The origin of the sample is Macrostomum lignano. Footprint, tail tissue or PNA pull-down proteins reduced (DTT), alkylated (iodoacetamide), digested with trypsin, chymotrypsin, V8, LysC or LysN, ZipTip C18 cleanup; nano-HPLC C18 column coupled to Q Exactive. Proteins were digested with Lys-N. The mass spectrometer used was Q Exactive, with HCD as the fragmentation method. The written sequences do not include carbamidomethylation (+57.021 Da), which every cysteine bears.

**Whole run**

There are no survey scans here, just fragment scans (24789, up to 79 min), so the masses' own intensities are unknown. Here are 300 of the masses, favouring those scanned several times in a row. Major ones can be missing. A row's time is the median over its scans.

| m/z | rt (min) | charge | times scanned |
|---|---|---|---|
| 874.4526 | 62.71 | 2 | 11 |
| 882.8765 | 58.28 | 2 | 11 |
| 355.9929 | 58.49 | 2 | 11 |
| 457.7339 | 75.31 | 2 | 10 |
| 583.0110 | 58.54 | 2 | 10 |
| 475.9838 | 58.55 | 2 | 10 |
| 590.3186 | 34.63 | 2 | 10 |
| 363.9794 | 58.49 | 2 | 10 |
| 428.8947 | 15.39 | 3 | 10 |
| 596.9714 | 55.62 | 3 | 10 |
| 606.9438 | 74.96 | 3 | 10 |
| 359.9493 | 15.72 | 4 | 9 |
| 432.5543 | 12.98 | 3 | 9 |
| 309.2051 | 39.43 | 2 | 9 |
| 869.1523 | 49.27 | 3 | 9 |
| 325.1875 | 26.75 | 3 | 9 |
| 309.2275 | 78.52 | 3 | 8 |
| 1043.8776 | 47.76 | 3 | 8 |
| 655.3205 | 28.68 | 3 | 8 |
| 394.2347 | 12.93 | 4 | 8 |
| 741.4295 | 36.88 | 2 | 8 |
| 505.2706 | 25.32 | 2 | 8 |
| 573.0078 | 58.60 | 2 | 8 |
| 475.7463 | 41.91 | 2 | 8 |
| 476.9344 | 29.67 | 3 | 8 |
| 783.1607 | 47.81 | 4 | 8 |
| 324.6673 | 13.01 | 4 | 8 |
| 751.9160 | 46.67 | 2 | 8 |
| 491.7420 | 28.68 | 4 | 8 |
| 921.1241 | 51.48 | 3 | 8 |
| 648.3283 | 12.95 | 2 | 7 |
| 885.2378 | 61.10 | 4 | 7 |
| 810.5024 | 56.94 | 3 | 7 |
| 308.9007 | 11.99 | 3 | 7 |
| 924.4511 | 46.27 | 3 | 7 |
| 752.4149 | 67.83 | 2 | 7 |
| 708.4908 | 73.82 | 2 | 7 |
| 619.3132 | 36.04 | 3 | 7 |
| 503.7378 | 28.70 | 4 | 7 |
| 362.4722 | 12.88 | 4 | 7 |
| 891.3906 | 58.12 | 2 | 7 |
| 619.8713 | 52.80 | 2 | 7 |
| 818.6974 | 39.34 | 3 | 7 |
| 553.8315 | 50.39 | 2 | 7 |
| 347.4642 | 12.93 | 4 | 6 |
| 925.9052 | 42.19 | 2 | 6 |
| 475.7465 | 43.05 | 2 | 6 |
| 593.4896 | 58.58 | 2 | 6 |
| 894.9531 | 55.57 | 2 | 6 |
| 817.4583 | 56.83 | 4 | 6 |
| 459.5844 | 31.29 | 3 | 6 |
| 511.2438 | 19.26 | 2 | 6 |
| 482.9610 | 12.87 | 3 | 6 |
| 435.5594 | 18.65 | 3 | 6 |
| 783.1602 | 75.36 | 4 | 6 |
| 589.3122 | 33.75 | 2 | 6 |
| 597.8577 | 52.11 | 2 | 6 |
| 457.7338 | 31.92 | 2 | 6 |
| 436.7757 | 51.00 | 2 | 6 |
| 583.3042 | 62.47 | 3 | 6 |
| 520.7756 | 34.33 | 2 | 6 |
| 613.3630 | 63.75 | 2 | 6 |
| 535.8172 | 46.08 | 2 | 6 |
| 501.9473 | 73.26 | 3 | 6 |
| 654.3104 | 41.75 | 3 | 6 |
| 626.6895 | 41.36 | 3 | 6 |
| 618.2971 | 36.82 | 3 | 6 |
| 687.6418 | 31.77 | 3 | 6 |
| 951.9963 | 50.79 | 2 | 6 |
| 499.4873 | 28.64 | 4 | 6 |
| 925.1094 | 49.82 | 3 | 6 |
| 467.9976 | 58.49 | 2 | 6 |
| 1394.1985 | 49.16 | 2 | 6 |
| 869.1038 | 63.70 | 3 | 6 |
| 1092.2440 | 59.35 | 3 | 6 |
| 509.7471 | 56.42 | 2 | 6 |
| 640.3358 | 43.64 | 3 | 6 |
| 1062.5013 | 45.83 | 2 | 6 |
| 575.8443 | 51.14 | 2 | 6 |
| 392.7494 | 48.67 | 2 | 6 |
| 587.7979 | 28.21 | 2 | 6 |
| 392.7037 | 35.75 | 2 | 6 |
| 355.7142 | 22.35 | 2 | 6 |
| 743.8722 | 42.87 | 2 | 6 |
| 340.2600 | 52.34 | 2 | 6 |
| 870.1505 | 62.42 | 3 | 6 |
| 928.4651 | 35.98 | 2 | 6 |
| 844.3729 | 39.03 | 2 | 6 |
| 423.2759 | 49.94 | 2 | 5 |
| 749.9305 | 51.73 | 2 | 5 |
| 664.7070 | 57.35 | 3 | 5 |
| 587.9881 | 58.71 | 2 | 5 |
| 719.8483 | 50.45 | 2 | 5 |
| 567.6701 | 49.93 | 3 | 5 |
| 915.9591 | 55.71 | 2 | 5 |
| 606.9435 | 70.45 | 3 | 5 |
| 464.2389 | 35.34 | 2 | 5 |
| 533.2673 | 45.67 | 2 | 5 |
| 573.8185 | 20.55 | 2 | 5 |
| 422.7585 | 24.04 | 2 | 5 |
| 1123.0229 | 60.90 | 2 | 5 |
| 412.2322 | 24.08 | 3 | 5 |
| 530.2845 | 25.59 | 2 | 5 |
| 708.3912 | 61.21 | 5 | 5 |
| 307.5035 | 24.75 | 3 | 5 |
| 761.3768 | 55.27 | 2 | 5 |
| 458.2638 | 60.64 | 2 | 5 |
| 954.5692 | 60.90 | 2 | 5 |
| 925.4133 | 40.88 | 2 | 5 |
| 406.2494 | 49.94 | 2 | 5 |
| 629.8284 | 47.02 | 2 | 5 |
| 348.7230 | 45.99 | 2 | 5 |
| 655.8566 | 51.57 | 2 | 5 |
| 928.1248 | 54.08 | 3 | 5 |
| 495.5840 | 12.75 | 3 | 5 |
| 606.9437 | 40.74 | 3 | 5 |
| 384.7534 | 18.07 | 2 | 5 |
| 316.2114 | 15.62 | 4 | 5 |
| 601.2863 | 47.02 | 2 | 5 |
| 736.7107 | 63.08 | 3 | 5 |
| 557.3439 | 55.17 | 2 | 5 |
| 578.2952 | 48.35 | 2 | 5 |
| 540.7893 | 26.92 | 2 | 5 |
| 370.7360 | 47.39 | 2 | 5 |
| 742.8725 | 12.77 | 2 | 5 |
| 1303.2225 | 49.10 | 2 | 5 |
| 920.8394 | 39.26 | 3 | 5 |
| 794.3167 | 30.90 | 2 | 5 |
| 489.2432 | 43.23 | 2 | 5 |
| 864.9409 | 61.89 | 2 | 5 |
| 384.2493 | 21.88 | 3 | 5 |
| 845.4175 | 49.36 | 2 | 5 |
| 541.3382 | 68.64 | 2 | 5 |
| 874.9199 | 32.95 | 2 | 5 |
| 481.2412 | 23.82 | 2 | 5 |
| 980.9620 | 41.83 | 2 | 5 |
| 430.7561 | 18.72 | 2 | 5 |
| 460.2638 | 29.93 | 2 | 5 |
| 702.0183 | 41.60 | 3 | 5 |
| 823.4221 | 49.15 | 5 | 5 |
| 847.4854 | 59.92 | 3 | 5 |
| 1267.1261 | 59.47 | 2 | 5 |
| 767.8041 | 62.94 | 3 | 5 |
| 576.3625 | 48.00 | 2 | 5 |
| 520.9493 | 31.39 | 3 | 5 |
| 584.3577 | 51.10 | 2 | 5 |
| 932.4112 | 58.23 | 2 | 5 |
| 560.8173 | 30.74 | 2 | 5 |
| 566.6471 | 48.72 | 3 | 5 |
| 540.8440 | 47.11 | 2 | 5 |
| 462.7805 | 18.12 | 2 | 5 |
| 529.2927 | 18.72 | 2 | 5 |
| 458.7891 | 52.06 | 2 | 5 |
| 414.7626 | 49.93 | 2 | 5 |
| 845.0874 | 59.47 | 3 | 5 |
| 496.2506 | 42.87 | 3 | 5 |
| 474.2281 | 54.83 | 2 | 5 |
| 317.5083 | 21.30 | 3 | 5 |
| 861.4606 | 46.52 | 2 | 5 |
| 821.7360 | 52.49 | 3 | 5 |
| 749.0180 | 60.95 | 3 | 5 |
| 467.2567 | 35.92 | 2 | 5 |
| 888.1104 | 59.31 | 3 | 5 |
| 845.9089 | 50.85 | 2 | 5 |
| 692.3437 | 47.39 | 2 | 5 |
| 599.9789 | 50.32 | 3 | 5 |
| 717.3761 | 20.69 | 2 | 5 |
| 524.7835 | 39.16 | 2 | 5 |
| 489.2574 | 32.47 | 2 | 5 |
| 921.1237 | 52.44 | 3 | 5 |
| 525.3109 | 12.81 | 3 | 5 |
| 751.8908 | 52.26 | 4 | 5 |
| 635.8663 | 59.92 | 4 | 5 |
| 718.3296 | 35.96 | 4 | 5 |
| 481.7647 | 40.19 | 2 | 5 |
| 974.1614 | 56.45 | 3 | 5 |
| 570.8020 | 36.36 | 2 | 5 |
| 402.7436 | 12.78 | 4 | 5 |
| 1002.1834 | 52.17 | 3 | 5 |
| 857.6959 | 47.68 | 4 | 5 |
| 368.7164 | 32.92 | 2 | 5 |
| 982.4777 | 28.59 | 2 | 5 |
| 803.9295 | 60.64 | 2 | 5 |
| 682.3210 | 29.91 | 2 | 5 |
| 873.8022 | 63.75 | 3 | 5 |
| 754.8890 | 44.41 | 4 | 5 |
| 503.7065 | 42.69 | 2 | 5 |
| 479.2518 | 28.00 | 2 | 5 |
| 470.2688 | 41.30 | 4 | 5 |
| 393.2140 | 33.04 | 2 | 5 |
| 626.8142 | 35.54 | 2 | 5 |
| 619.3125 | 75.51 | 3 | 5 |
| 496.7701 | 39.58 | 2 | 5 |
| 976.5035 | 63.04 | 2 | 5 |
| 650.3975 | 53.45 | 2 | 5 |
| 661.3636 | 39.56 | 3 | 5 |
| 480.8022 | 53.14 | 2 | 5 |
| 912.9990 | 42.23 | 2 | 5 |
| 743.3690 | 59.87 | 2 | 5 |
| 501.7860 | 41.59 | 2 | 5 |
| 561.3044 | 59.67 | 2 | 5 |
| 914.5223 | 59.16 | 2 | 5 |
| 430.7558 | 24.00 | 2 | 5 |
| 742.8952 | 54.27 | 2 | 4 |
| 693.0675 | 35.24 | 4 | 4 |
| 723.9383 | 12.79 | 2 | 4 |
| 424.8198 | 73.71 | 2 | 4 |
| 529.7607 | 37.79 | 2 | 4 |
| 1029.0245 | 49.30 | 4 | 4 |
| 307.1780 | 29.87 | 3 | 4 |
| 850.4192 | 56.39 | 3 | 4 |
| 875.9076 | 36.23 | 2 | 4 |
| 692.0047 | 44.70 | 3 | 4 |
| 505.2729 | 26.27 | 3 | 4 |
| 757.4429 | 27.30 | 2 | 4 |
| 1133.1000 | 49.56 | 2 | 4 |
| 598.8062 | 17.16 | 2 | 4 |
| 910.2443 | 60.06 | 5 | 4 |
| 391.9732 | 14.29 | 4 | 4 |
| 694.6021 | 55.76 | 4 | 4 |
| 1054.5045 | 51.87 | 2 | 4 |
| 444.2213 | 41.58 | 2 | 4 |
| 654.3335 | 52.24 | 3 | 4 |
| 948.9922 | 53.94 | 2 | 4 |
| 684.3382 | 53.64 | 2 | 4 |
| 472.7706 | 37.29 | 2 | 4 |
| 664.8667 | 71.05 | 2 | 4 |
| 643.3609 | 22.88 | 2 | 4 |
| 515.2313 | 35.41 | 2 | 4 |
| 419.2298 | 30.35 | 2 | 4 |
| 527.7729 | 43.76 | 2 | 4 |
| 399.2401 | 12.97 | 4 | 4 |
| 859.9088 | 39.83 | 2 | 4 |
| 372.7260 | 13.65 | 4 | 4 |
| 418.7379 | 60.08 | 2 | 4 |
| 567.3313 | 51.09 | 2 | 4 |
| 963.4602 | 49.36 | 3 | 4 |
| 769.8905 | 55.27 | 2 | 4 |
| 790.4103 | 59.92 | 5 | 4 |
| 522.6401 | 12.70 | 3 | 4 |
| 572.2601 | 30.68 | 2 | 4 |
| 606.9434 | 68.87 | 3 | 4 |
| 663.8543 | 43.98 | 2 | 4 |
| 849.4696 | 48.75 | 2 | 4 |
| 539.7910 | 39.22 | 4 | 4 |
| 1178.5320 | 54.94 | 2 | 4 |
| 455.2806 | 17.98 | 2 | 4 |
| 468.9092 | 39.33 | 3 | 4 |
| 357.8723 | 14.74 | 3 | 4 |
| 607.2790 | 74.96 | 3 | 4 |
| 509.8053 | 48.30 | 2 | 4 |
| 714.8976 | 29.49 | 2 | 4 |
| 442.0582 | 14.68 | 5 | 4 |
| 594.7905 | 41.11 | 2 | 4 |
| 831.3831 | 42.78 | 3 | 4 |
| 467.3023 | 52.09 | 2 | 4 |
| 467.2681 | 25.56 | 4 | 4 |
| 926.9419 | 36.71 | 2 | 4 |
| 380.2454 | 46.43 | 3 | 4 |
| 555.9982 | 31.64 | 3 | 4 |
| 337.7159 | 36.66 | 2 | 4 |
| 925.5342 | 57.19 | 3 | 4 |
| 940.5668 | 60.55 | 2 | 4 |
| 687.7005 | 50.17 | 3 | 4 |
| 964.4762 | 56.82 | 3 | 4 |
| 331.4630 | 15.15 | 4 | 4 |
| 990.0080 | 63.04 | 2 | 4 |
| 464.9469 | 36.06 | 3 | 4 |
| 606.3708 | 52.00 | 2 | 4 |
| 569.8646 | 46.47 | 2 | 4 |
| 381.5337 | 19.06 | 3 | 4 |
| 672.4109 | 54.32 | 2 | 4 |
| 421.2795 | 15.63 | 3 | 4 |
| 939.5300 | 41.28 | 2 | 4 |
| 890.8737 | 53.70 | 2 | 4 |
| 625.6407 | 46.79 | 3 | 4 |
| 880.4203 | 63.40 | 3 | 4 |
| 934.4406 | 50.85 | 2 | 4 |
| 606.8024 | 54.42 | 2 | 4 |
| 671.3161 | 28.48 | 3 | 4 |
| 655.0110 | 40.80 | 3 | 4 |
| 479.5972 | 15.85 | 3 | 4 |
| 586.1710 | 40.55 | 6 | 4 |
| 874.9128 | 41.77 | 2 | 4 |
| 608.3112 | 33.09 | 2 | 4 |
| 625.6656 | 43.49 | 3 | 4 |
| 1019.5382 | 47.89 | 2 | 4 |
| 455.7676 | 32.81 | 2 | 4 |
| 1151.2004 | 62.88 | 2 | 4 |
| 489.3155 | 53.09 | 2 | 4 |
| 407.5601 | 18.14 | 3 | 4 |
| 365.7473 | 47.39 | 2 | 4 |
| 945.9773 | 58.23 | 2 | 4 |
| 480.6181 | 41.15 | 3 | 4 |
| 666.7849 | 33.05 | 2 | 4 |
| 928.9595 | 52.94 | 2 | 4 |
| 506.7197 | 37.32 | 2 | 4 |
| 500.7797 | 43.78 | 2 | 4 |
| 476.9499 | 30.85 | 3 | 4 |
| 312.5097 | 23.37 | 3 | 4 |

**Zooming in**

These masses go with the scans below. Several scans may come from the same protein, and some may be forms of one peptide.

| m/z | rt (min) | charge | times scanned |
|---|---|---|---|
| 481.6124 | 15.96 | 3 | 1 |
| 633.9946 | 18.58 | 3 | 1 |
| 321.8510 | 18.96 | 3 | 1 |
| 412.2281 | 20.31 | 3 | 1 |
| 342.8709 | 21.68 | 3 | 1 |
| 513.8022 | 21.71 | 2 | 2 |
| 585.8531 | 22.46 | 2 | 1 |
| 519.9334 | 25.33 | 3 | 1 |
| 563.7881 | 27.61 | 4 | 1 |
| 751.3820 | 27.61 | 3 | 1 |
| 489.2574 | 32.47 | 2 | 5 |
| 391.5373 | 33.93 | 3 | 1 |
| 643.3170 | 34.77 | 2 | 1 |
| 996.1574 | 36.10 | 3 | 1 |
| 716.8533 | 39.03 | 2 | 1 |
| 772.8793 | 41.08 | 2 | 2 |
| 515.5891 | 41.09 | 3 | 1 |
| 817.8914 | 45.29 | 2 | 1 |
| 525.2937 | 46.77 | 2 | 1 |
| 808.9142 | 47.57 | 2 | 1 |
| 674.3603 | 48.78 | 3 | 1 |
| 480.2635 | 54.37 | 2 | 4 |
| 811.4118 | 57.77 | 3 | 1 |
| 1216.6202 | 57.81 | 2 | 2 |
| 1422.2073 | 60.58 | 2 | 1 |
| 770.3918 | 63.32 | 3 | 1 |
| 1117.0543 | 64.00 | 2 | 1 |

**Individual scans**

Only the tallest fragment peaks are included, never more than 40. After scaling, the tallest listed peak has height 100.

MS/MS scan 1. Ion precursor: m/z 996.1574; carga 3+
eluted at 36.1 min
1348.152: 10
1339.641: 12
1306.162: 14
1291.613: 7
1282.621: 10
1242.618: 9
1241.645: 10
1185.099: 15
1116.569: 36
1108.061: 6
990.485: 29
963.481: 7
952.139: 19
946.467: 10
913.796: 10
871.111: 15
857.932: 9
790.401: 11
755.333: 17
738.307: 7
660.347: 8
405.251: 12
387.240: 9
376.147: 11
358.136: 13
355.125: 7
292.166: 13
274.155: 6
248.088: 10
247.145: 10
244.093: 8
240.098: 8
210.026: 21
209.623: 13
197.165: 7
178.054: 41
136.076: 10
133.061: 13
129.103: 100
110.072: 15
Matched peaks: 133.06 = y1, 248.09 = y2, 376.15 = y3, 755.33 = y6, 1291.61 = y21++, 1348.15 = y22++, 292.17 = b2, 405.25 = b3, 963.48 = b8, 1116.57 = b18++, 1185.10 = b19++, 1241.65 = b20++, 1306.16 = b21++, 358.14 = y3-H2O, 738.31 = y6-NH3, 1339.64 = y22-NH3++, 274.16 = b2-H2O, 387.24 = b3-H2O, 1108.06 = b18-NH3++, 990.49 = parent-NH3+++, 244.09 = internal QD, 110.07 = imm(H), 136.08 = imm(Y)
Top candidate: KYIVESQDTLRRQQEEIDHLEQDN 90%

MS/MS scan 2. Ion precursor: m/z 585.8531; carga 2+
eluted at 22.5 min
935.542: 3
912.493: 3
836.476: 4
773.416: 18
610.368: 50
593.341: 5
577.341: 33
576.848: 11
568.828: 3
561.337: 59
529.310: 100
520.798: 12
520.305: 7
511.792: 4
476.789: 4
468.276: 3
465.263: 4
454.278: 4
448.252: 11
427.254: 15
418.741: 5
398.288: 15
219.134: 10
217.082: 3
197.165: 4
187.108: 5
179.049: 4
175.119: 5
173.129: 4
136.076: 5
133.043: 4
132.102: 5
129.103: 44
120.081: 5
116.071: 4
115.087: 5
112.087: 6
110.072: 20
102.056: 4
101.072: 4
Matched peaks: 132.10 = y1, 219.13 = y2, 561.34 = y5, 773.42 = y7, 465.26 = y8++, 398.29 = b3, 610.37 = b5, 427.25 = b7++, 476.79 = b8++, 520.31 = b9++, 912.49 = y8-NH3, 593.34 = b5-NH3, 836.48 = b7-NH3, 418.74 = b7-NH3++, 935.54 = b8-NH3, 468.28 = b8-NH3++, 511.79 = b9-NH3++, 576.85 = parent-H2O++, 577.34 = parent-NH3++, 187.11 = internal VS, 112.09 = imm(R-NH3)
Top candidate: KIRPDSRVSL 99%

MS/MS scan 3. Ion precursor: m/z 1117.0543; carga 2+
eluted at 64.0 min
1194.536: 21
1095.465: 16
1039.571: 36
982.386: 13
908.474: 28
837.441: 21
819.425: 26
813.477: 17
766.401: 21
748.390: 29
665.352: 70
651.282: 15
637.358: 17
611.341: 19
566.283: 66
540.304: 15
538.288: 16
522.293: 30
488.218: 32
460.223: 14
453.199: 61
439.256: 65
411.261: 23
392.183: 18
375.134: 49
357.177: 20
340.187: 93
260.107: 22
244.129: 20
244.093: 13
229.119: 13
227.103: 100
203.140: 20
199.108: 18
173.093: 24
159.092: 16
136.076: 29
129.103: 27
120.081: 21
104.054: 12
Matched peaks: 203.14 = y2, 813.48 = y8, 1039.57 = y10, 260.11 = b2, 375.13 = b3, 488.22 = b4, 651.28 = b5, 982.39 = b8, 1095.47 = b9, 1194.54 = b10, 460.22 = a4, 244.13 = internal TAA, 340.19 = internal PEL, 357.18 = internal QDL, 392.18 = internal DLY, 439.26 = internal LVPE, 453.20 = internal PEPE, 540.30 = internal PELVT, 566.28 = internal PEPEL, 611.34 = internal PELVTA, 665.35 = internal PEPELV, 104.05 = imm(M), 136.08 = imm(Y)
Top candidate: MQDLYSEDLVPEPELVTAAL 90%

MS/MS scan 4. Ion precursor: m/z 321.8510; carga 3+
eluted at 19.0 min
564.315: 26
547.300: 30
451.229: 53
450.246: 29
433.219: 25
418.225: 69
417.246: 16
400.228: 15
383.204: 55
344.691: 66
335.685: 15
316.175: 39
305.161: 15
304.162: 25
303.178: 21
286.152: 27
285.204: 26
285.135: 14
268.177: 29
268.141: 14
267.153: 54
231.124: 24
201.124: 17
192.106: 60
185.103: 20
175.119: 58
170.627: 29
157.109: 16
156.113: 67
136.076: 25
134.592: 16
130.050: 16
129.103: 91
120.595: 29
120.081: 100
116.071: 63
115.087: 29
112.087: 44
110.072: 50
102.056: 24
Matched peaks: 451.23 = y3, 564.32 = y4, 418.23 = y6++, 285.20 = b2, 400.23 = b3, 305.16 = y2-NH3, 433.22 = y3-H2O, 268.18 = b2-NH3, 134.59 = b2-NH3++, 383.20 = b3-NH3, 192.11 = b3-NH3++, 316.18 = parent-NH3+++, 102.06 = imm(E), 112.09 = imm(R-NH3), 120.08 = imm(F)
Top candidate: KRDLERF 75%; else KRDIERF 25%

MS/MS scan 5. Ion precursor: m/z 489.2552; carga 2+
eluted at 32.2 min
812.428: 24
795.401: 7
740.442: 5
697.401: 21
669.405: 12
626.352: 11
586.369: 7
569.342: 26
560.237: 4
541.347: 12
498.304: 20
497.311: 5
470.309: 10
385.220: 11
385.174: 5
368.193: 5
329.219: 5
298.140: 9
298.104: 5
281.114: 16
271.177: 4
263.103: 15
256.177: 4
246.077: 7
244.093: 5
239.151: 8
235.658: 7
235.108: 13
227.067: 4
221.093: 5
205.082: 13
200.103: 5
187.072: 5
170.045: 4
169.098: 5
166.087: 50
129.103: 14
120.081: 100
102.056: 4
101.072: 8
Matched peaks: 205.08 = y2, 329.22 = b3, 497.31 = b5, 626.35 = b6, 187.07 = y2-H2O, 298.14 = internal PAE, 385.17 = internal SPAE, 560.24 = internal PAEFD, 102.06 = imm(E), 120.08 = imm(F)
Top candidate: KLSPAEFDA 75%

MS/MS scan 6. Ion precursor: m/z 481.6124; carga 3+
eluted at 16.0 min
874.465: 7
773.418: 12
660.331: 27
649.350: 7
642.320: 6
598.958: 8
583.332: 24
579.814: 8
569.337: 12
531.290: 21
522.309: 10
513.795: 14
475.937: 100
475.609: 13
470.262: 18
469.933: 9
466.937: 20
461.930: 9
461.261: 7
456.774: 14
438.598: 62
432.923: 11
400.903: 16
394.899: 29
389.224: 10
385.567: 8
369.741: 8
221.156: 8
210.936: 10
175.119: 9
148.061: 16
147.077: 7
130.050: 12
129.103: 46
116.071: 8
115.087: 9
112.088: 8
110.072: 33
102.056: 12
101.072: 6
Matched peaks: 148.06 = y1, 531.29 = y4, 660.33 = y5, 773.42 = y6, 874.47 = y7, 579.81 = y9++, 221.16 = b3++, 456.77 = b7++, 513.80 = b8++, 130.05 = y1-H2O, 642.32 = y5-H2O, 649.35 = y10-NH3++, 583.33 = b9-NH3++, 475.61 = parent-H2O+++, 475.94 = parent-NH3+++, 101.07 = imm(Q), 102.06 = imm(E), 112.09 = imm(R-NH3)
Top candidate: KRRQTLENRLE 99%

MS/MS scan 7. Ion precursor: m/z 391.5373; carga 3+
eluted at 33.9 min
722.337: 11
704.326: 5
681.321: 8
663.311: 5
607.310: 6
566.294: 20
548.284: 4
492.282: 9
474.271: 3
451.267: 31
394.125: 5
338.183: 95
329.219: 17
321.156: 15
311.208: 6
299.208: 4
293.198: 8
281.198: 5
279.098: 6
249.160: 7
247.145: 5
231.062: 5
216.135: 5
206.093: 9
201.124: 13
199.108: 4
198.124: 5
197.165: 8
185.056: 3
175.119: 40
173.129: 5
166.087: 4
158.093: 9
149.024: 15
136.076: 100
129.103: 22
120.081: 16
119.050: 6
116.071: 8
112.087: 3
Matched peaks: 175.12 = y1, 338.18 = y2, 451.27 = y3, 566.29 = y4, 681.32 = y5, 216.14 = b2, 329.22 = b3, 492.28 = b4, 607.31 = b5, 722.34 = b6, 158.09 = y1-NH3, 321.16 = y2-NH3, 548.28 = y4-H2O, 663.31 = y5-H2O, 198.12 = b2-H2O, 199.11 = b2-NH3, 311.21 = b3-H2O, 474.27 = b4-H2O, 704.33 = b6-H2O, 173.13 = internal SL-CO, 201.12 = internal SL, 231.06 = internal DD, 279.10 = internal YD, 394.13 = internal YDD, 112.09 = imm(R-NH3), 136.08 = imm(Y)
Top candidate: KSLYDDLYR 99%

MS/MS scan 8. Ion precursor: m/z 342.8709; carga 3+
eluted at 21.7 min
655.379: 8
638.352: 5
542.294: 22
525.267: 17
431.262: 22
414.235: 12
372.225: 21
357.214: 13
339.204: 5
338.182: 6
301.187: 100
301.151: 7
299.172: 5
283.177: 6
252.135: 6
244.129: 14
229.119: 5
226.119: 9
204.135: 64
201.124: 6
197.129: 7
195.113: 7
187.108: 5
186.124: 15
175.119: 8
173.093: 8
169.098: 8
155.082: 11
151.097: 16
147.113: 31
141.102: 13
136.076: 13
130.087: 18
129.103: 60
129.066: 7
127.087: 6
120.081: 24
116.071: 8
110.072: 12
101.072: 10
Matched peaks: 147.11 = y1, 204.14 = y2, 301.19 = y3, 151.10 = y3++, 372.23 = y4, 244.13 = b2, 357.21 = b3, 414.24 = b4, 542.29 = b5, 655.38 = b6, 129.10 = y1-H2O, 130.09 = y1-NH3, 186.12 = y2-H2O, 187.11 = y2-NH3, 283.18 = y3-H2O, 226.12 = b2-H2O, 339.20 = b3-H2O, 525.27 = b5-NH3, 638.35 = b6-NH3, 127.09 = internal PG-CO, 141.10 = internal AP-CO, 155.08 = internal PG, 169.10 = internal AP, 201.12 = internal DL-CO, 229.12 = internal DL, 299.17 = internal LGQ, 101.07 = imm(Q)
Top candidate: KDLGQLAPGK 99%

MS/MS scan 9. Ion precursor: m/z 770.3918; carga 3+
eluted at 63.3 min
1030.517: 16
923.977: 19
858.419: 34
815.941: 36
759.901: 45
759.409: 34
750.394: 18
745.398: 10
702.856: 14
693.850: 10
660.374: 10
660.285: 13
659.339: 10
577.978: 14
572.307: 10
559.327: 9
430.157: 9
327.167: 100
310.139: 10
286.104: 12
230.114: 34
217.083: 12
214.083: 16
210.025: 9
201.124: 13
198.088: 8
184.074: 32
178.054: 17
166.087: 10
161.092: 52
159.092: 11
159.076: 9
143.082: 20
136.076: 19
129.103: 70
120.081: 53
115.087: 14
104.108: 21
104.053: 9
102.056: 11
Matched peaks: 161.09 = y2, 660.29 = b6, 858.42 = b8, 659.34 = b12++, 702.86 = b13++, 815.94 = b15++, 923.98 = b17++, 143.08 = y2-H2O, 693.85 = b13-H2O++, 750.39 = b14-H2O++, 1030.52 = b20-H2O++, 230.11 = internal SAA, 102.06 = imm(E), 104.05 = imm(M)
Top candidate: KEDASEVVKTMVSLITDSGSAAA 90%

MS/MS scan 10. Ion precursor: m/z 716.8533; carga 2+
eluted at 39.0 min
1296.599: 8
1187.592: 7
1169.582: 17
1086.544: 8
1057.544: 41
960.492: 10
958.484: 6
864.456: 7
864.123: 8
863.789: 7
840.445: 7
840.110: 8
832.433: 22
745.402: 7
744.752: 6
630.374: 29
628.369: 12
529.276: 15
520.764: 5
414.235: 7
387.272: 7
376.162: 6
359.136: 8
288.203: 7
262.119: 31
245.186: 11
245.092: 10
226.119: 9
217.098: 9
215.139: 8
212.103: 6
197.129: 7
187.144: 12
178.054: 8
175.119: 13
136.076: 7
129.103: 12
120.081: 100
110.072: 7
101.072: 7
Matched peaks: 175.12 = y1, 288.20 = y2, 387.27 = y3, 630.37 = y5, 745.40 = y6, 832.43 = y7, 960.49 = y8, 1057.54 = y9, 529.28 = y9++, 262.12 = b2, 376.16 = b3, 520.76 = y9-NH3++, 245.09 = b2-NH3, 359.14 = b3-NH3, 212.10 = internal NP, 226.12 = internal PQ, 101.07 = imm(Q), 120.08 = imm(F)
Top candidate: FNNPQSDGWVIR 99%

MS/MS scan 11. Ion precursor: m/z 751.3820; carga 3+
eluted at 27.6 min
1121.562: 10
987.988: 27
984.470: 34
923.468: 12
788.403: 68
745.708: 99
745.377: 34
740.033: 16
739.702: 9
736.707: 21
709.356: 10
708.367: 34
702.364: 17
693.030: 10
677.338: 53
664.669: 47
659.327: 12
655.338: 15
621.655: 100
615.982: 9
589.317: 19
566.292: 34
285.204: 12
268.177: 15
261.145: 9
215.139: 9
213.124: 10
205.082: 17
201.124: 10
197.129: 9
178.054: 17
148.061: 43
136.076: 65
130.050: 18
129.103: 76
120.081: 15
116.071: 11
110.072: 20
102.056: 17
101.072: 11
Matched peaks: 148.06 = y1, 261.15 = y2, 566.29 = y9++, 788.40 = y13++, 984.47 = y16++, 285.20 = b2, 677.34 = b5, 1121.56 = b9, 130.05 = y1-H2O, 268.18 = b2-NH3, 659.33 = b5-H2O, 923.47 = b15-NH3++, 987.99 = b16-NH3++, 745.38 = parent-H2O+++, 745.71 = parent-NH3+++, 197.13 = internal TL-H2O, 215.14 = internal TL, 102.06 = imm(E), 136.08 = imm(Y)
Top candidate: KRYNDTLTENSRLRDEIE 90%

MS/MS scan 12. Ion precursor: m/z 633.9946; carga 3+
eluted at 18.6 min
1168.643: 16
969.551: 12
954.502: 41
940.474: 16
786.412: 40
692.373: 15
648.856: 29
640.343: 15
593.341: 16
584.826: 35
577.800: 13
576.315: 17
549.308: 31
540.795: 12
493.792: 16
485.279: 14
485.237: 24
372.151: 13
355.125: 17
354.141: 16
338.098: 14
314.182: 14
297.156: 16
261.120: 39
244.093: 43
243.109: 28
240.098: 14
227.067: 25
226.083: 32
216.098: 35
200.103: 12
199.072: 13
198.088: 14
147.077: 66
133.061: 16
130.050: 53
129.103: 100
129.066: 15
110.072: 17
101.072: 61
Matched peaks: 147.08 = y1, 261.12 = y2, 969.55 = b8, 485.28 = b8++, 549.31 = b9++, 1168.64 = b10, 584.83 = b10++, 648.86 = b11++, 692.37 = b12++, 129.07 = y1-H2O, 130.05 = y1-NH3, 243.11 = y2-H2O, 244.09 = y2-NH3, 372.15 = y3-NH3, 540.80 = b9-NH3++, 576.32 = b10-NH3++, 640.34 = b11-NH3++, 101.07 = imm(Q)
Top candidate: KEIRTNLNQAQSQQNQ 90%

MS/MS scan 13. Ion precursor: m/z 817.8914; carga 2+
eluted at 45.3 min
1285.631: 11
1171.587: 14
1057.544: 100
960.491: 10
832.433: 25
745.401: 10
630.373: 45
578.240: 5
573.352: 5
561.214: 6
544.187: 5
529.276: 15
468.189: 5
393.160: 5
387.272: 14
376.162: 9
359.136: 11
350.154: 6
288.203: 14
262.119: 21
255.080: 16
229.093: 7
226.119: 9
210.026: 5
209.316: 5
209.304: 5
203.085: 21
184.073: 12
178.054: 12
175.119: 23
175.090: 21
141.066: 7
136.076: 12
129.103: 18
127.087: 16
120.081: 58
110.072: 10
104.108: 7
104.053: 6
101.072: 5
Relative to scan 10, the neutral mass is about 202.08 Da heavier. The peaks in common include scan 10's y2, y3, y5, y6, y7, y8, y9 and y9++. Shifted by that mass: scan 10's b3 to 578.24 (b5 here).
Matched peaks: 175.12 = y1, 288.20 = y2, 387.27 = y3, 573.35 = y4, 630.37 = y5, 745.40 = y6, 832.43 = y7, 960.49 = y8, 1057.54 = y9, 529.28 = y9++, 1171.59 = y10, 1285.63 = y11, 203.09 = b2, 350.15 = b3, 578.24 = b5, 561.21 = b5-NH3, 175.09 = a2, 226.12 = internal PQ, 229.09 = internal NN, 262.12 = internal FN, 359.14 = internal DGW, 376.16 = internal FNN, 393.16 = internal MFN, 101.07 = imm(Q), 104.05 = imm(M), 120.08 = imm(F)
Top candidate: AMFNNPQSDGWVIR 99%

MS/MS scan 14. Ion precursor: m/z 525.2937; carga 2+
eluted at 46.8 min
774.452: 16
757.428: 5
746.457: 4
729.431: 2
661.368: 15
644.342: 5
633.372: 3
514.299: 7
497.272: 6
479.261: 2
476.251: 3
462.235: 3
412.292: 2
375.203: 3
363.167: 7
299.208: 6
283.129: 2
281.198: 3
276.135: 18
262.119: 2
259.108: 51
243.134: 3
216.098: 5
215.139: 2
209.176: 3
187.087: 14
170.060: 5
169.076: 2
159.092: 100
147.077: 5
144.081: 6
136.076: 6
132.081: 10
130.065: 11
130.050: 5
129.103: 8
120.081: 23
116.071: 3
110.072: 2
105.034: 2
Matched peaks: 375.20 = y3, 774.45 = y7, 276.14 = b2, 363.17 = b3, 476.25 = b4, 757.43 = y7-NH3, 259.11 = b2-NH3
Top candidate: KM[+15.9949]SIAKERA 50%

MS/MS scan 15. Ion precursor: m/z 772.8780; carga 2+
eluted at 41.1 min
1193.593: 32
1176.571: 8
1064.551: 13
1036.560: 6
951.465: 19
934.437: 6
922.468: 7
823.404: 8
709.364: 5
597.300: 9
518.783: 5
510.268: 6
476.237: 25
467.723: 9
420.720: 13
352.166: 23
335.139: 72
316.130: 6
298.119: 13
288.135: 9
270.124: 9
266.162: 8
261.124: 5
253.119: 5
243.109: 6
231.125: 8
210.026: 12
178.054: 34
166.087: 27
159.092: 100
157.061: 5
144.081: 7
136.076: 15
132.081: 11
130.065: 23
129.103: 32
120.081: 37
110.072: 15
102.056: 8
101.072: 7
Matched peaks: 166.09 = y1, 352.17 = y2, 266.16 = b2, 709.36 = b6, 823.40 = b7, 951.47 = b8, 476.24 = b8++, 1064.55 = b9, 1193.59 = b10, 597.30 = b10++, 934.44 = b8-NH3, 467.72 = b8-NH3++, 1176.57 = b10-NH3, 1036.56 = a9, 243.11 = internal NQ, 288.14 = internal EW-CO, 298.12 = internal EW-H2O, 316.13 = internal EW, 101.07 = imm(Q), 102.06 = imm(E), 110.07 = imm(H), 120.08 = imm(F), 159.09 = imm(W)
Top candidate: KHSLNENQIEWF 99%

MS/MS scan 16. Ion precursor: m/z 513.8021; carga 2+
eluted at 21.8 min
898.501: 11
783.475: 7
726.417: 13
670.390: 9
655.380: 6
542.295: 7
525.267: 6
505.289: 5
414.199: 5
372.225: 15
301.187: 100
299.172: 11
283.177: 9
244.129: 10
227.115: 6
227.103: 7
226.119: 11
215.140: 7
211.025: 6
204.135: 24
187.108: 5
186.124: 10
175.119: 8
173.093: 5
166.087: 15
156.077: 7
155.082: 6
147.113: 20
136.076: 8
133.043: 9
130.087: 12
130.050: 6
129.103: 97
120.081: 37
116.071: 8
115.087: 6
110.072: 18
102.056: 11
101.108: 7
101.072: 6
The same neutral mass as scan 8, in a different charge state and at about the same time. The peaks in common include scan 8's b2, b5, b6, y1, y2, y3 and y4.
Matched peaks: 147.11 = y1, 204.14 = y2, 301.19 = y3, 372.23 = y4, 670.39 = y7, 783.48 = y8, 898.50 = y9, 244.13 = b2, 542.30 = b5, 655.38 = b6, 726.42 = b7, 129.10 = y1-H2O, 130.09 = y1-NH3, 186.12 = y2-H2O, 187.11 = y2-NH3, 283.18 = y3-H2O, 226.12 = b2-H2O, 227.10 = b2-NH3, 525.27 = b5-NH3, 101.11 = a1, 505.29 = parent-NH3++, 155.08 = internal PG, 299.17 = internal LGQ, 414.20 = internal DLGQ, 101.07 = imm(Q)
Top candidate: KDLGQLAPGK 99%

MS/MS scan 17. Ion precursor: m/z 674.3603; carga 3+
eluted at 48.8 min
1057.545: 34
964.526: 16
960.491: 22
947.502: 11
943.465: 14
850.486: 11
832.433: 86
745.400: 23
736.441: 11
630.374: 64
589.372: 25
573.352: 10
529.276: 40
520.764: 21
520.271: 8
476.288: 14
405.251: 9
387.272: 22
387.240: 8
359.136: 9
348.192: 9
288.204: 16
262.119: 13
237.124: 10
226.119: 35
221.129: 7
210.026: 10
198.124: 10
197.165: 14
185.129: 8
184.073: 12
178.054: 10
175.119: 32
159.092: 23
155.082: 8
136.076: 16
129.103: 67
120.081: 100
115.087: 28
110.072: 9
Relative to scan 10, the neutral mass is about 588.37 Da heavier. Shared peaks include that scan's y2, y3, y5, y6, y7, y8, y9 and y9++. Moved by the same mass: scan 10's b2 to 850.49 (b7 here), b3 to 964.53 (b8 here).
Matched peaks: 175.12 = y1, 288.20 = y2, 387.27 = y3, 573.35 = y4, 630.37 = y5, 745.40 = y6, 832.43 = y7, 960.49 = y8, 1057.55 = y9, 529.28 = y9++, 405.25 = b3, 476.29 = b4, 589.37 = b5, 736.44 = b6, 850.49 = b7, 964.53 = b8, 943.47 = y8-NH3, 520.27 = y9-H2O++, 520.76 = y9-NH3++, 387.24 = b3-H2O, 947.50 = b8-NH3, 185.13 = internal LA, 198.12 = internal PQ-CO, 226.12 = internal PQ, 262.12 = internal FN, 348.19 = internal YLA, 359.14 = internal DGW, 120.08 = imm(F), 136.08 = imm(Y), 159.09 = imm(W)
Top candidate: KYLALFNNPQSDGWVIR 99%

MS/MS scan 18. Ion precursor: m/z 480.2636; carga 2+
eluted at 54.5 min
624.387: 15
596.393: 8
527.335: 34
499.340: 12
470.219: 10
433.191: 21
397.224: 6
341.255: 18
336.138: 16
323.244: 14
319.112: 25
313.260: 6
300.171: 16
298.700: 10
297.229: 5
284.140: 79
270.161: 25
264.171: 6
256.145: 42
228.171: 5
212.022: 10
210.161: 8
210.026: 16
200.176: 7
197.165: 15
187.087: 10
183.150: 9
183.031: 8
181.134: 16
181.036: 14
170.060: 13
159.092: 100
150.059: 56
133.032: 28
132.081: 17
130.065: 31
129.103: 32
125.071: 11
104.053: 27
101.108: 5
Matched peaks: 150.06 = y1, 336.14 = y2, 433.19 = y3, 228.17 = b2, 341.26 = b3, 527.34 = b4, 264.17 = b4++, 624.39 = b5, 210.16 = b2-H2O, 323.24 = b3-H2O, 397.22 = b6-NH3++, 101.11 = a1, 200.18 = a2, 313.26 = a3, 499.34 = a4, 596.39 = a5, 256.15 = internal WP-CO, 284.14 = internal WP, 300.17 = internal IW, 470.22 = internal WPW, 104.05 = imm(M), 159.09 = imm(W)
Top candidate: KVIWPWM 99%

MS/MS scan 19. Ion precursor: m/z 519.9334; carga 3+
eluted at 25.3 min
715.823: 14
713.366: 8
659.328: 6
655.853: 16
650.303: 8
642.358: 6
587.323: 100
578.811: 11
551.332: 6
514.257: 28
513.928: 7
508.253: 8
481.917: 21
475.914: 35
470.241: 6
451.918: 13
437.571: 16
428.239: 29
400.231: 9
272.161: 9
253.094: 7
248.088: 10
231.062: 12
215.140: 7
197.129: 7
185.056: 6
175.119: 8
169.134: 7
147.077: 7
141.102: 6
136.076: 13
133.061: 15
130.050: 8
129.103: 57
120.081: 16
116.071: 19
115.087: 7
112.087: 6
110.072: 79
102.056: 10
Matched peaks: 133.06 = y1, 248.09 = y2, 400.23 = b3, 642.36 = b5, 587.32 = b9++, 655.85 = b10++, 713.37 = b11++, 231.06 = y2-NH3, 578.81 = b9-NH3++, 513.93 = parent-H2O+++, 514.26 = parent-NH3+++, 253.09 = internal DH, 102.06 = imm(E), 110.07 = imm(H), 112.09 = imm(R-NH3), 120.08 = imm(F)
Top candidate: KRDLERFIDHDN 90%

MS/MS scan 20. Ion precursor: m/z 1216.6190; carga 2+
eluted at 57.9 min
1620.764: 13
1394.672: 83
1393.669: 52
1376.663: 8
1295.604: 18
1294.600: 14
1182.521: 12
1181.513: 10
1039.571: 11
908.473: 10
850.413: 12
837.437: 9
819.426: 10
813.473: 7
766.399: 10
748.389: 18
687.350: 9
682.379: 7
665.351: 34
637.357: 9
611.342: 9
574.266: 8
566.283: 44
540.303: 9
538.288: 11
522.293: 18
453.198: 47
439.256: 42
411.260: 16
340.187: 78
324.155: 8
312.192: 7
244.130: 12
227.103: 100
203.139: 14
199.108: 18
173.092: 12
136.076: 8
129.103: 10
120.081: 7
Compared with scan 3, the neutral mass is about 199.13 Da heavier. The peaks in common include that scan's y2, y8 and y10. Shifted by that mass: that scan's b3 to 574.27 (b5 here), b4 to 687.35 (b6 here), b5 to 850.41 (b7 here), b8 to 1181.51 (b10 here), b9 to 1294.60 (b11 here).
Matched peaks: 203.14 = y2, 813.47 = y8, 1039.57 = y10, 574.27 = b5, 687.35 = b6, 850.41 = b7, 1181.51 = b10, 1294.60 = b11, 1393.67 = b12, 136.08 = imm(Y), 1182.52 = b10 M+1, 1295.60 = b11 M+1, 1394.67 = b12 M+1
Top candidate: KAMQDLYSEDLVPEPELVTAAL 90%

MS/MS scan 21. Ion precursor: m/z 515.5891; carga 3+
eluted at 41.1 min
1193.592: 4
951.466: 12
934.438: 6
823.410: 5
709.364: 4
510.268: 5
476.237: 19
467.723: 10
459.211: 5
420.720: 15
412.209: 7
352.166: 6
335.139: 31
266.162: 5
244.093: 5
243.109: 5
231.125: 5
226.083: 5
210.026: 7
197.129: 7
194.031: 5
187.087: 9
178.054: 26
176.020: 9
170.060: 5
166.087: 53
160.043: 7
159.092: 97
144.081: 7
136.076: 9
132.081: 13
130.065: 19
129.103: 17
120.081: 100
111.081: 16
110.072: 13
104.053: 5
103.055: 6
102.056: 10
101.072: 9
Same neutral mass as scan 15, at another charge and at about the same time. Recurring here: scan 15's b2, b6, b7, b8, b8++, b10, y1 and y2.
Matched peaks: 166.09 = y1, 352.17 = y2, 266.16 = b2, 709.36 = b6, 823.41 = b7, 412.21 = b7++, 951.47 = b8, 476.24 = b8++, 1193.59 = b10, 934.44 = b8-NH3, 467.72 = b8-NH3++, 226.08 = internal NE-H2O, 243.11 = internal NQ, 244.09 = internal NE, 101.07 = imm(Q), 102.06 = imm(E), 110.07 = imm(H), 120.08 = imm(F), 159.09 = imm(W)
Top candidate: KHSLNENQIEWF 99%

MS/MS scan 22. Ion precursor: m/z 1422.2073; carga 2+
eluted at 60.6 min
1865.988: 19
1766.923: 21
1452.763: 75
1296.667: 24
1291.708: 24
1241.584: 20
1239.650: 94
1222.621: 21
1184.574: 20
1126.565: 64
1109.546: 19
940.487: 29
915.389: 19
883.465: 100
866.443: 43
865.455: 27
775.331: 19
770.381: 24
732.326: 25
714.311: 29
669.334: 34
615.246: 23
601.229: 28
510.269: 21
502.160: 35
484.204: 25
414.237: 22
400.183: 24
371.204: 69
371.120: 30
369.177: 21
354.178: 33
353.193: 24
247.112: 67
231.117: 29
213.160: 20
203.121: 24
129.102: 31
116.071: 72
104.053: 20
Matched peaks: no ion series assigned
Top candidate: unknown

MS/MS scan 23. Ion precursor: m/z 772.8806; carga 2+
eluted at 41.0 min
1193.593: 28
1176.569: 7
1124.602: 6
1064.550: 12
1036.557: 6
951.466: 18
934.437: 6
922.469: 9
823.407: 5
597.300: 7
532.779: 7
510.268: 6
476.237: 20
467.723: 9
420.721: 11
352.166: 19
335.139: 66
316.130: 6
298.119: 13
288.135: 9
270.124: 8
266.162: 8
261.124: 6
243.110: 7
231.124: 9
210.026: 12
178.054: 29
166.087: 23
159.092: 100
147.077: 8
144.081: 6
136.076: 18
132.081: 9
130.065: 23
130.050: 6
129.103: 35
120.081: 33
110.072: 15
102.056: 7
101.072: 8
Same neutral mass as scan 21, at another charge and at about the same time. Shared peaks include that scan's b2, b7, b8, b8++, b10, y1 and y2.
Matched peaks: 166.09 = y1, 352.17 = y2, 266.16 = b2, 823.41 = b7, 951.47 = b8, 476.24 = b8++, 1064.55 = b9, 532.78 = b9++, 1193.59 = b10, 597.30 = b10++, 934.44 = b8-NH3, 467.72 = b8-NH3++, 1176.57 = b10-NH3, 1036.56 = a9, 243.11 = internal NQ, 288.14 = internal EW-CO, 298.12 = internal EW-H2O, 316.13 = internal EW, 101.07 = imm(Q), 102.06 = imm(E), 110.07 = imm(H), 120.08 = imm(F), 159.09 = imm(W)
Top candidate: KHSLNENQIEWF 99%

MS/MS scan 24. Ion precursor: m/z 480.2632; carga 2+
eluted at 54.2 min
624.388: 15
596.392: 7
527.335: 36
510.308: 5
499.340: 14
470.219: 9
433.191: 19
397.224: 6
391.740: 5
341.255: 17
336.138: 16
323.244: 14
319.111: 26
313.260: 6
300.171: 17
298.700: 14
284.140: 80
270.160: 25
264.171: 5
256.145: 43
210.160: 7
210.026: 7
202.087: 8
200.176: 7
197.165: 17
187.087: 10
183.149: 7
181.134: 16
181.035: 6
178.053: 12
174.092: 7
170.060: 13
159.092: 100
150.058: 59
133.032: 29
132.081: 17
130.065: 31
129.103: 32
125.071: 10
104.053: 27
Same precursor as scan 18 and at about the same time. The peaks in common include scan 18's b3, b4, b4++, b5, y1, y2 and y3.
Matched peaks: 150.06 = y1, 336.14 = y2, 433.19 = y3, 341.26 = b3, 527.34 = b4, 264.17 = b4++, 624.39 = b5, 210.16 = b2-H2O, 323.24 = b3-H2O, 510.31 = b4-NH3, 397.22 = b6-NH3++, 200.18 = a2, 313.26 = a3, 499.34 = a4, 596.39 = a5, 256.15 = internal WP-CO, 284.14 = internal WP, 300.17 = internal IW, 470.22 = internal WPW, 104.05 = imm(M), 159.09 = imm(W)
Top candidate: KVIWPWM 98%

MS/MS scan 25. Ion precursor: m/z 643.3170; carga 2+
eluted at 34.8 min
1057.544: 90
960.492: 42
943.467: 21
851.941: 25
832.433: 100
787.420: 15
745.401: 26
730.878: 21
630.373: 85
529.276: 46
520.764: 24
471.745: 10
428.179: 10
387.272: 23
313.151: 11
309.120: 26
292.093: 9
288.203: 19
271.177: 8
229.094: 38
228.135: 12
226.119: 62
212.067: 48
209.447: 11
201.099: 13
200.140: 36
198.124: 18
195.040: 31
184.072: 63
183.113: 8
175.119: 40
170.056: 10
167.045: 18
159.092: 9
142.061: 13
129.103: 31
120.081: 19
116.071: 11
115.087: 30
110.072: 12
Relative to scan 10, the neutral mass is about 147.07 Da lighter. The peaks in common include scan 10's y2, y3, y5, y6, y7, y8, y9 and y9++. Moved by the same mass: scan 10's b3 to 229.09 (b2 here).
Matched peaks: 175.12 = y1, 288.20 = y2, 387.27 = y3, 630.37 = y5, 745.40 = y6, 832.43 = y7, 960.49 = y8, 1057.54 = y9, 529.28 = y9++, 229.09 = b2, 271.18 = y2-NH3, 943.47 = y8-NH3, 471.75 = y8-H2O++, 520.76 = y9-NH3++, 212.07 = b2-NH3, 309.12 = b3-NH3, 201.10 = a2, 198.12 = internal PQ-CO, 226.12 = internal PQ, 313.15 = internal PQS, 428.18 = internal PQSD, 159.09 = imm(W)
Top candidate: NNPQSDGWVIR 99%

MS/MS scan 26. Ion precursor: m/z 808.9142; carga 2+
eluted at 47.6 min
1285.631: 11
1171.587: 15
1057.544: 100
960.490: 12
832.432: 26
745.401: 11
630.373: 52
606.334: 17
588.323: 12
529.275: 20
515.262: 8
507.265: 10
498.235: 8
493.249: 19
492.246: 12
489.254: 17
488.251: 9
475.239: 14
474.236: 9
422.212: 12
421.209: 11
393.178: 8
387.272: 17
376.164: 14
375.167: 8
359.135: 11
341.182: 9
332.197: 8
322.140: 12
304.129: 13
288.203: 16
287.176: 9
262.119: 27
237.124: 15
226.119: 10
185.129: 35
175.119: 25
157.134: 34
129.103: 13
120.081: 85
Against scan 10, this peptide measures about 184.12 Da heavier. Recurring here: scan 10's y2, y3, y5, y6, y7, y8, y9 and y9++.
Matched peaks: 175.12 = y1, 288.20 = y2, 387.27 = y3, 630.37 = y5, 745.40 = y6, 832.43 = y7, 960.49 = y8, 1057.54 = y9, 529.28 = y9++, 1171.59 = y10, 1285.63 = y11, 185.13 = b2, 332.20 = b3, 157.13 = a2, 226.12 = internal PQ, 262.12 = internal FN, 359.14 = internal DGW, 376.16 = internal FNN, 120.08 = imm(F)
Top candidate: ALFNNPQSDGWVIR 99%

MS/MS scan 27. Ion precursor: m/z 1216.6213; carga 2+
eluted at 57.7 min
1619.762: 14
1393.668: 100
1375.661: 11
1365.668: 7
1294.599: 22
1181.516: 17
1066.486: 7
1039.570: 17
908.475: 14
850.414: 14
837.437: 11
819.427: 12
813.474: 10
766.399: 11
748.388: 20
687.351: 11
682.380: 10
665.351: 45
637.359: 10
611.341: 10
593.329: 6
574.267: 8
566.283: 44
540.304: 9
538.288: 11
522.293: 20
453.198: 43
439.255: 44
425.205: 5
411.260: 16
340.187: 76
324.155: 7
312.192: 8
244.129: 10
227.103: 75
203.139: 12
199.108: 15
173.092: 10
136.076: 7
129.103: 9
Same precursor as scan 20 and at about the same time. Recurring here: that scan's b6, b7, b10, b11, b12, y2, y8 and y10.
Matched peaks: 203.14 = y2, 813.47 = y8, 1039.57 = y10, 574.27 = b5, 687.35 = b6, 850.41 = b7, 1066.49 = b9, 1181.52 = b10, 1294.60 = b11, 1393.67 = b12, 1619.76 = b14, 1375.66 = b12-H2O, 1365.67 = a12, 244.13 = internal TAA, 324.16 = internal PEP, 340.19 = internal PEL, 439.26 = internal LVPE, 453.20 = internal PEPE, 540.30 = internal PELVT, 566.28 = internal PEPEL, 611.34 = internal PELVTA, 665.35 = internal PEPELV, 136.08 = imm(Y)
Top candidate: KAMQDLYSEDLVPEPELVTAAL 90%

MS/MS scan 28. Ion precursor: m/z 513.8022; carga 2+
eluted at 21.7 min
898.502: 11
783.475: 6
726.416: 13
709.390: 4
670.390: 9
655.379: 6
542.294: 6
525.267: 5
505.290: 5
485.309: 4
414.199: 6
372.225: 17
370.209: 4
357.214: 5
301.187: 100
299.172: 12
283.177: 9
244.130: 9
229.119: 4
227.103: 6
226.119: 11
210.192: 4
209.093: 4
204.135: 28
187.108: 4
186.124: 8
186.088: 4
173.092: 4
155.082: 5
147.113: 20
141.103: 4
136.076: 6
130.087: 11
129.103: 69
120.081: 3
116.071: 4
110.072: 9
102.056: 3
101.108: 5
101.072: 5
Same precursor as scan 16 and at about the same time. The peaks in common include scan 16's b7, y1, y2, y3, y4, y7, y8 and y9.
Matched peaks: 147.11 = y1, 204.14 = y2, 301.19 = y3, 372.23 = y4, 485.31 = y5, 670.39 = y7, 783.48 = y8, 898.50 = y9, 244.13 = b2, 357.21 = b3, 542.29 = b5, 655.38 = b6, 726.42 = b7, 129.10 = y1-H2O, 130.09 = y1-NH3, 186.12 = y2-H2O, 187.11 = y2-NH3, 283.18 = y3-H2O, 226.12 = b2-H2O, 227.10 = b2-NH3, 525.27 = b5-NH3, 709.39 = b7-NH3, 101.11 = a1, 505.29 = parent-NH3++, 155.08 = internal PG, 186.09 = internal GQ, 229.12 = internal DL, 299.17 = internal LGQ, 370.21 = internal GQLA, 414.20 = internal DLGQ, 101.07 = imm(Q)
Top candidate: KDLGQLAPGK 99%

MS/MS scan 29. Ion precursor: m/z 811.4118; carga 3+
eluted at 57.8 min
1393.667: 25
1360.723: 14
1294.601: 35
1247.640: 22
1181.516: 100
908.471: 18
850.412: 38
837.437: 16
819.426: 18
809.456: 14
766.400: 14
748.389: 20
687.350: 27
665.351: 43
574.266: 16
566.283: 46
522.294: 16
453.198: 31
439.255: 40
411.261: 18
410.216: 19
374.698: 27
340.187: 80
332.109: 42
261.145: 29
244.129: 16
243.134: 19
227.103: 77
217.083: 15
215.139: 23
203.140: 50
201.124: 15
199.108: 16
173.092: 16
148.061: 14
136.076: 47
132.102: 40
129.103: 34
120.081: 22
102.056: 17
The same neutral mass as scan 20, in a different charge state and at about the same time. The peaks in common include that scan's b5, b6, b7, b10, b11, b12 and y2.
Matched peaks: 132.10 = y1, 203.14 = y2, 574.27 = b5, 687.35 = b6, 850.41 = b7, 1181.52 = b10, 1294.60 = b11, 1393.67 = b12, 244.13 = internal TAA, 332.11 = internal SED, 340.19 = internal PEL, 439.26 = internal LVPE, 453.20 = internal PEPE, 566.28 = internal PEPEL, 665.35 = internal PEPELV, 102.06 = imm(E), 136.08 = imm(Y)
Top candidate: KAMQDLYSEDLVPEPELVTAAL 90%

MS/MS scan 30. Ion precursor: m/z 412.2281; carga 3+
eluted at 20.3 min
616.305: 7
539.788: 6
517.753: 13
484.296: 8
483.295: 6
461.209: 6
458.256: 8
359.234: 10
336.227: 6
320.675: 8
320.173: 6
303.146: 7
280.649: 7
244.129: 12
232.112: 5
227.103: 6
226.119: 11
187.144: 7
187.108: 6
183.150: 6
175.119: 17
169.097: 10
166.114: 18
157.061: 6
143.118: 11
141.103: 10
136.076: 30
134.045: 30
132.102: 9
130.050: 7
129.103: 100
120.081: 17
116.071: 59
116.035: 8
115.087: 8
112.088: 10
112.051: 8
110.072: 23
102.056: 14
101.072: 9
Matched peaks: 175.12 = y1, 166.11 = y2++, 280.65 = y4++, 458.26 = y7++, 320.17 = b2, 303.15 = b2-NH3, 102.06 = imm(E), 112.09 = imm(R-NH3), 136.08 = imm(Y)
Top candidate: YRILENDRR 85%

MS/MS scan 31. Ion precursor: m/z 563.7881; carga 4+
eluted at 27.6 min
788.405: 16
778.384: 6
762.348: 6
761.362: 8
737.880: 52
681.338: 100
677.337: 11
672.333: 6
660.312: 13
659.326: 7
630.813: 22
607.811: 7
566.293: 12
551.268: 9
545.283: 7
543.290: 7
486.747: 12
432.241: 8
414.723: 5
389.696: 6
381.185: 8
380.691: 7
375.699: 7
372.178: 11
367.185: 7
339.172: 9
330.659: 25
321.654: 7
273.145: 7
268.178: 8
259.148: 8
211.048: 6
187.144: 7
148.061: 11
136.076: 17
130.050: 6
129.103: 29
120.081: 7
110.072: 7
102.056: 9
Same neutral mass as scan 11, at another charge and at about the same time. Shared peaks include scan 11's b5, y1, y9++ and y13++.
Matched peaks: 148.06 = y1, 566.29 = y9++, 630.81 = y10++, 681.34 = y11++, 737.88 = y12++, 788.41 = y13++, 677.34 = b5, 339.17 = b5++, 778.38 = b6, 389.70 = b6++, 130.05 = y1-H2O, 372.18 = y3-H2O, 672.33 = y11-H2O++, 268.18 = b2-NH3, 545.28 = b4-NH3, 273.15 = b4-NH3++, 659.33 = b5-H2O, 660.31 = b5-NH3, 330.66 = b5-NH3++, 761.36 = b6-NH3, 380.69 = b6-H2O++, 381.19 = b6-NH3++, 102.06 = imm(E), 136.08 = imm(Y)
Top candidate: KRYNDTLTENSRLRDEIE 90%

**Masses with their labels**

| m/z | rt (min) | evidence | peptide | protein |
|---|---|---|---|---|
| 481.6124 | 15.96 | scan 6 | KRRQTLENRLE | DUF4200 domain-containing protein (A0A1I8GFW5) |
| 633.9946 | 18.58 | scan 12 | KEIRTNLNQAQSQQNQ | DUF4200 domain-containing protein (A0A1I8GFW5) |
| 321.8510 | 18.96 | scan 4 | KRDLERF (I or L uncertain) | DUF4200 domain-containing protein (A0A1I8GFW5) |
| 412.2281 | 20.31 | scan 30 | YRILENDRR | DUF4200 domain-containing protein (A0A1I8GFW5) |
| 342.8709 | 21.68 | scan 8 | KDLGQLAPGK | Aconitate hydratase, mitochondrial (A0A1I8GD75) |
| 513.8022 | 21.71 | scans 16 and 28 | KDLGQLAPGK | Aconitate hydratase, mitochondrial (A0A1I8GD75) |
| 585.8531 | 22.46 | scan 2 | KIRPDSRVSL | Aconitate hydratase, mitochondrial (A0A1I8GD75) |
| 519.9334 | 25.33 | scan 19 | KRDLERFIDHDN | DUF4200 domain-containing protein (A0A1I8GFW5) |
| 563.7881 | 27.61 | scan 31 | KRYNDTLTENSRLRDEIE | DUF4200 domain-containing protein (A0A1I8GFW5) |
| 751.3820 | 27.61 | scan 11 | KRYNDTLTENSRLRDEIE | DUF4200 domain-containing protein (A0A1I8GFW5) |
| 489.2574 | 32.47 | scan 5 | KLSPAEFDA (uncertain) | Serine hydroxymethyltransferase (A0A1I8GMN5), if the peptide is right |
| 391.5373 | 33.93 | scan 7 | KSLYDDLYR | DUF4200 domain-containing protein (A0A1I8GFW5) |
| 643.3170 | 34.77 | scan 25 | NNPQSDGWVIR | Serine hydroxymethyltransferase (A0A1I8GMN5) |
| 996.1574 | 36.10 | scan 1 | KYIVESQDTLRRQQEEIDHLEQDN | DUF4200 domain-containing protein (A0A1I8GFW5) |
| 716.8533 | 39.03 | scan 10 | FNNPQSDGWVIR | Serine hydroxymethyltransferase (A0A1I8GMN5) |
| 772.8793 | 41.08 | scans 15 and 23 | KHSLNENQIEWF | Aconitate hydratase, mitochondrial (A0A1I8GD75) |
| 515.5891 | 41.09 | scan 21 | KHSLNENQIEWF | Aconitate hydratase, mitochondrial (A0A1I8GD75) |
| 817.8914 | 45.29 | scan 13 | AMFNNPQSDGWVIR | a variant or close relative of Serine hydroxymethyltransferase (A0A1I8GMN5) |
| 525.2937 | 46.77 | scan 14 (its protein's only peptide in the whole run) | KM[+15.9949]SIAKERA (only a guess) | arginine--tRNA ligase (A0A267H2H1), if the peptide is right (rests on one peptide) |
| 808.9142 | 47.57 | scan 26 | ALFNNPQSDGWVIR | Serine hydroxymethyltransferase (A0A1I8GMN5) |
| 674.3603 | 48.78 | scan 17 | KYLALFNNPQSDGWVIR | Serine hydroxymethyltransferase (A0A1I8GMN5) |
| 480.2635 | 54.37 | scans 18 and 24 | KVIWPWM | Serine hydroxymethyltransferase (A0A1I8GMN5) |
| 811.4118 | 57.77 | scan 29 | KAMQDLYSEDLVPEPELVTAAL | Serine hydroxymethyltransferase (A0A1I8GMN5) |
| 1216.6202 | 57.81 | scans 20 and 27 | KAMQDLYSEDLVPEPELVTAAL | Serine hydroxymethyltransferase (A0A1I8GMN5) |
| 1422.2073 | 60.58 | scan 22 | unknown | - |
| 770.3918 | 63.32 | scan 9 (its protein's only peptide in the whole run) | KEDASEVVKTMVSLITDSGSAAA | C-type lectin domain-containing protein (A0A1I8IMI4) (rests on one peptide) |
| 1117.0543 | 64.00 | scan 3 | MQDLYSEDLVPEPELVTAAL | Serine hydroxymethyltransferase (A0A1I8GMN5) |

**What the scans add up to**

- Scans 1, 4, 6, 7, 11, 12, 19, 30 and 31: 8 peptides of DUF4200 domain-containing protein (A0A1I8GFW5). These scans cover residues 30-78, 147-157, 161-178, 184-192 and 244-255 of its 929 residues.
- Scans 2, 8, 15, 16, 21, 23 and 28: 3 peptides of Aconitate hydratase, mitochondrial (A0A1I8GD75). These scans cover residues 735-754 and 773-784 of its 800 residues.
- Scans 3, 10, 13, 17, 18, 20, 24, 25, 26, 27 and 29: 8 peptides of Serine hydroxymethyltransferase (A0A1I8GMN5) or of its close relatives. Scan 5 may belong here too.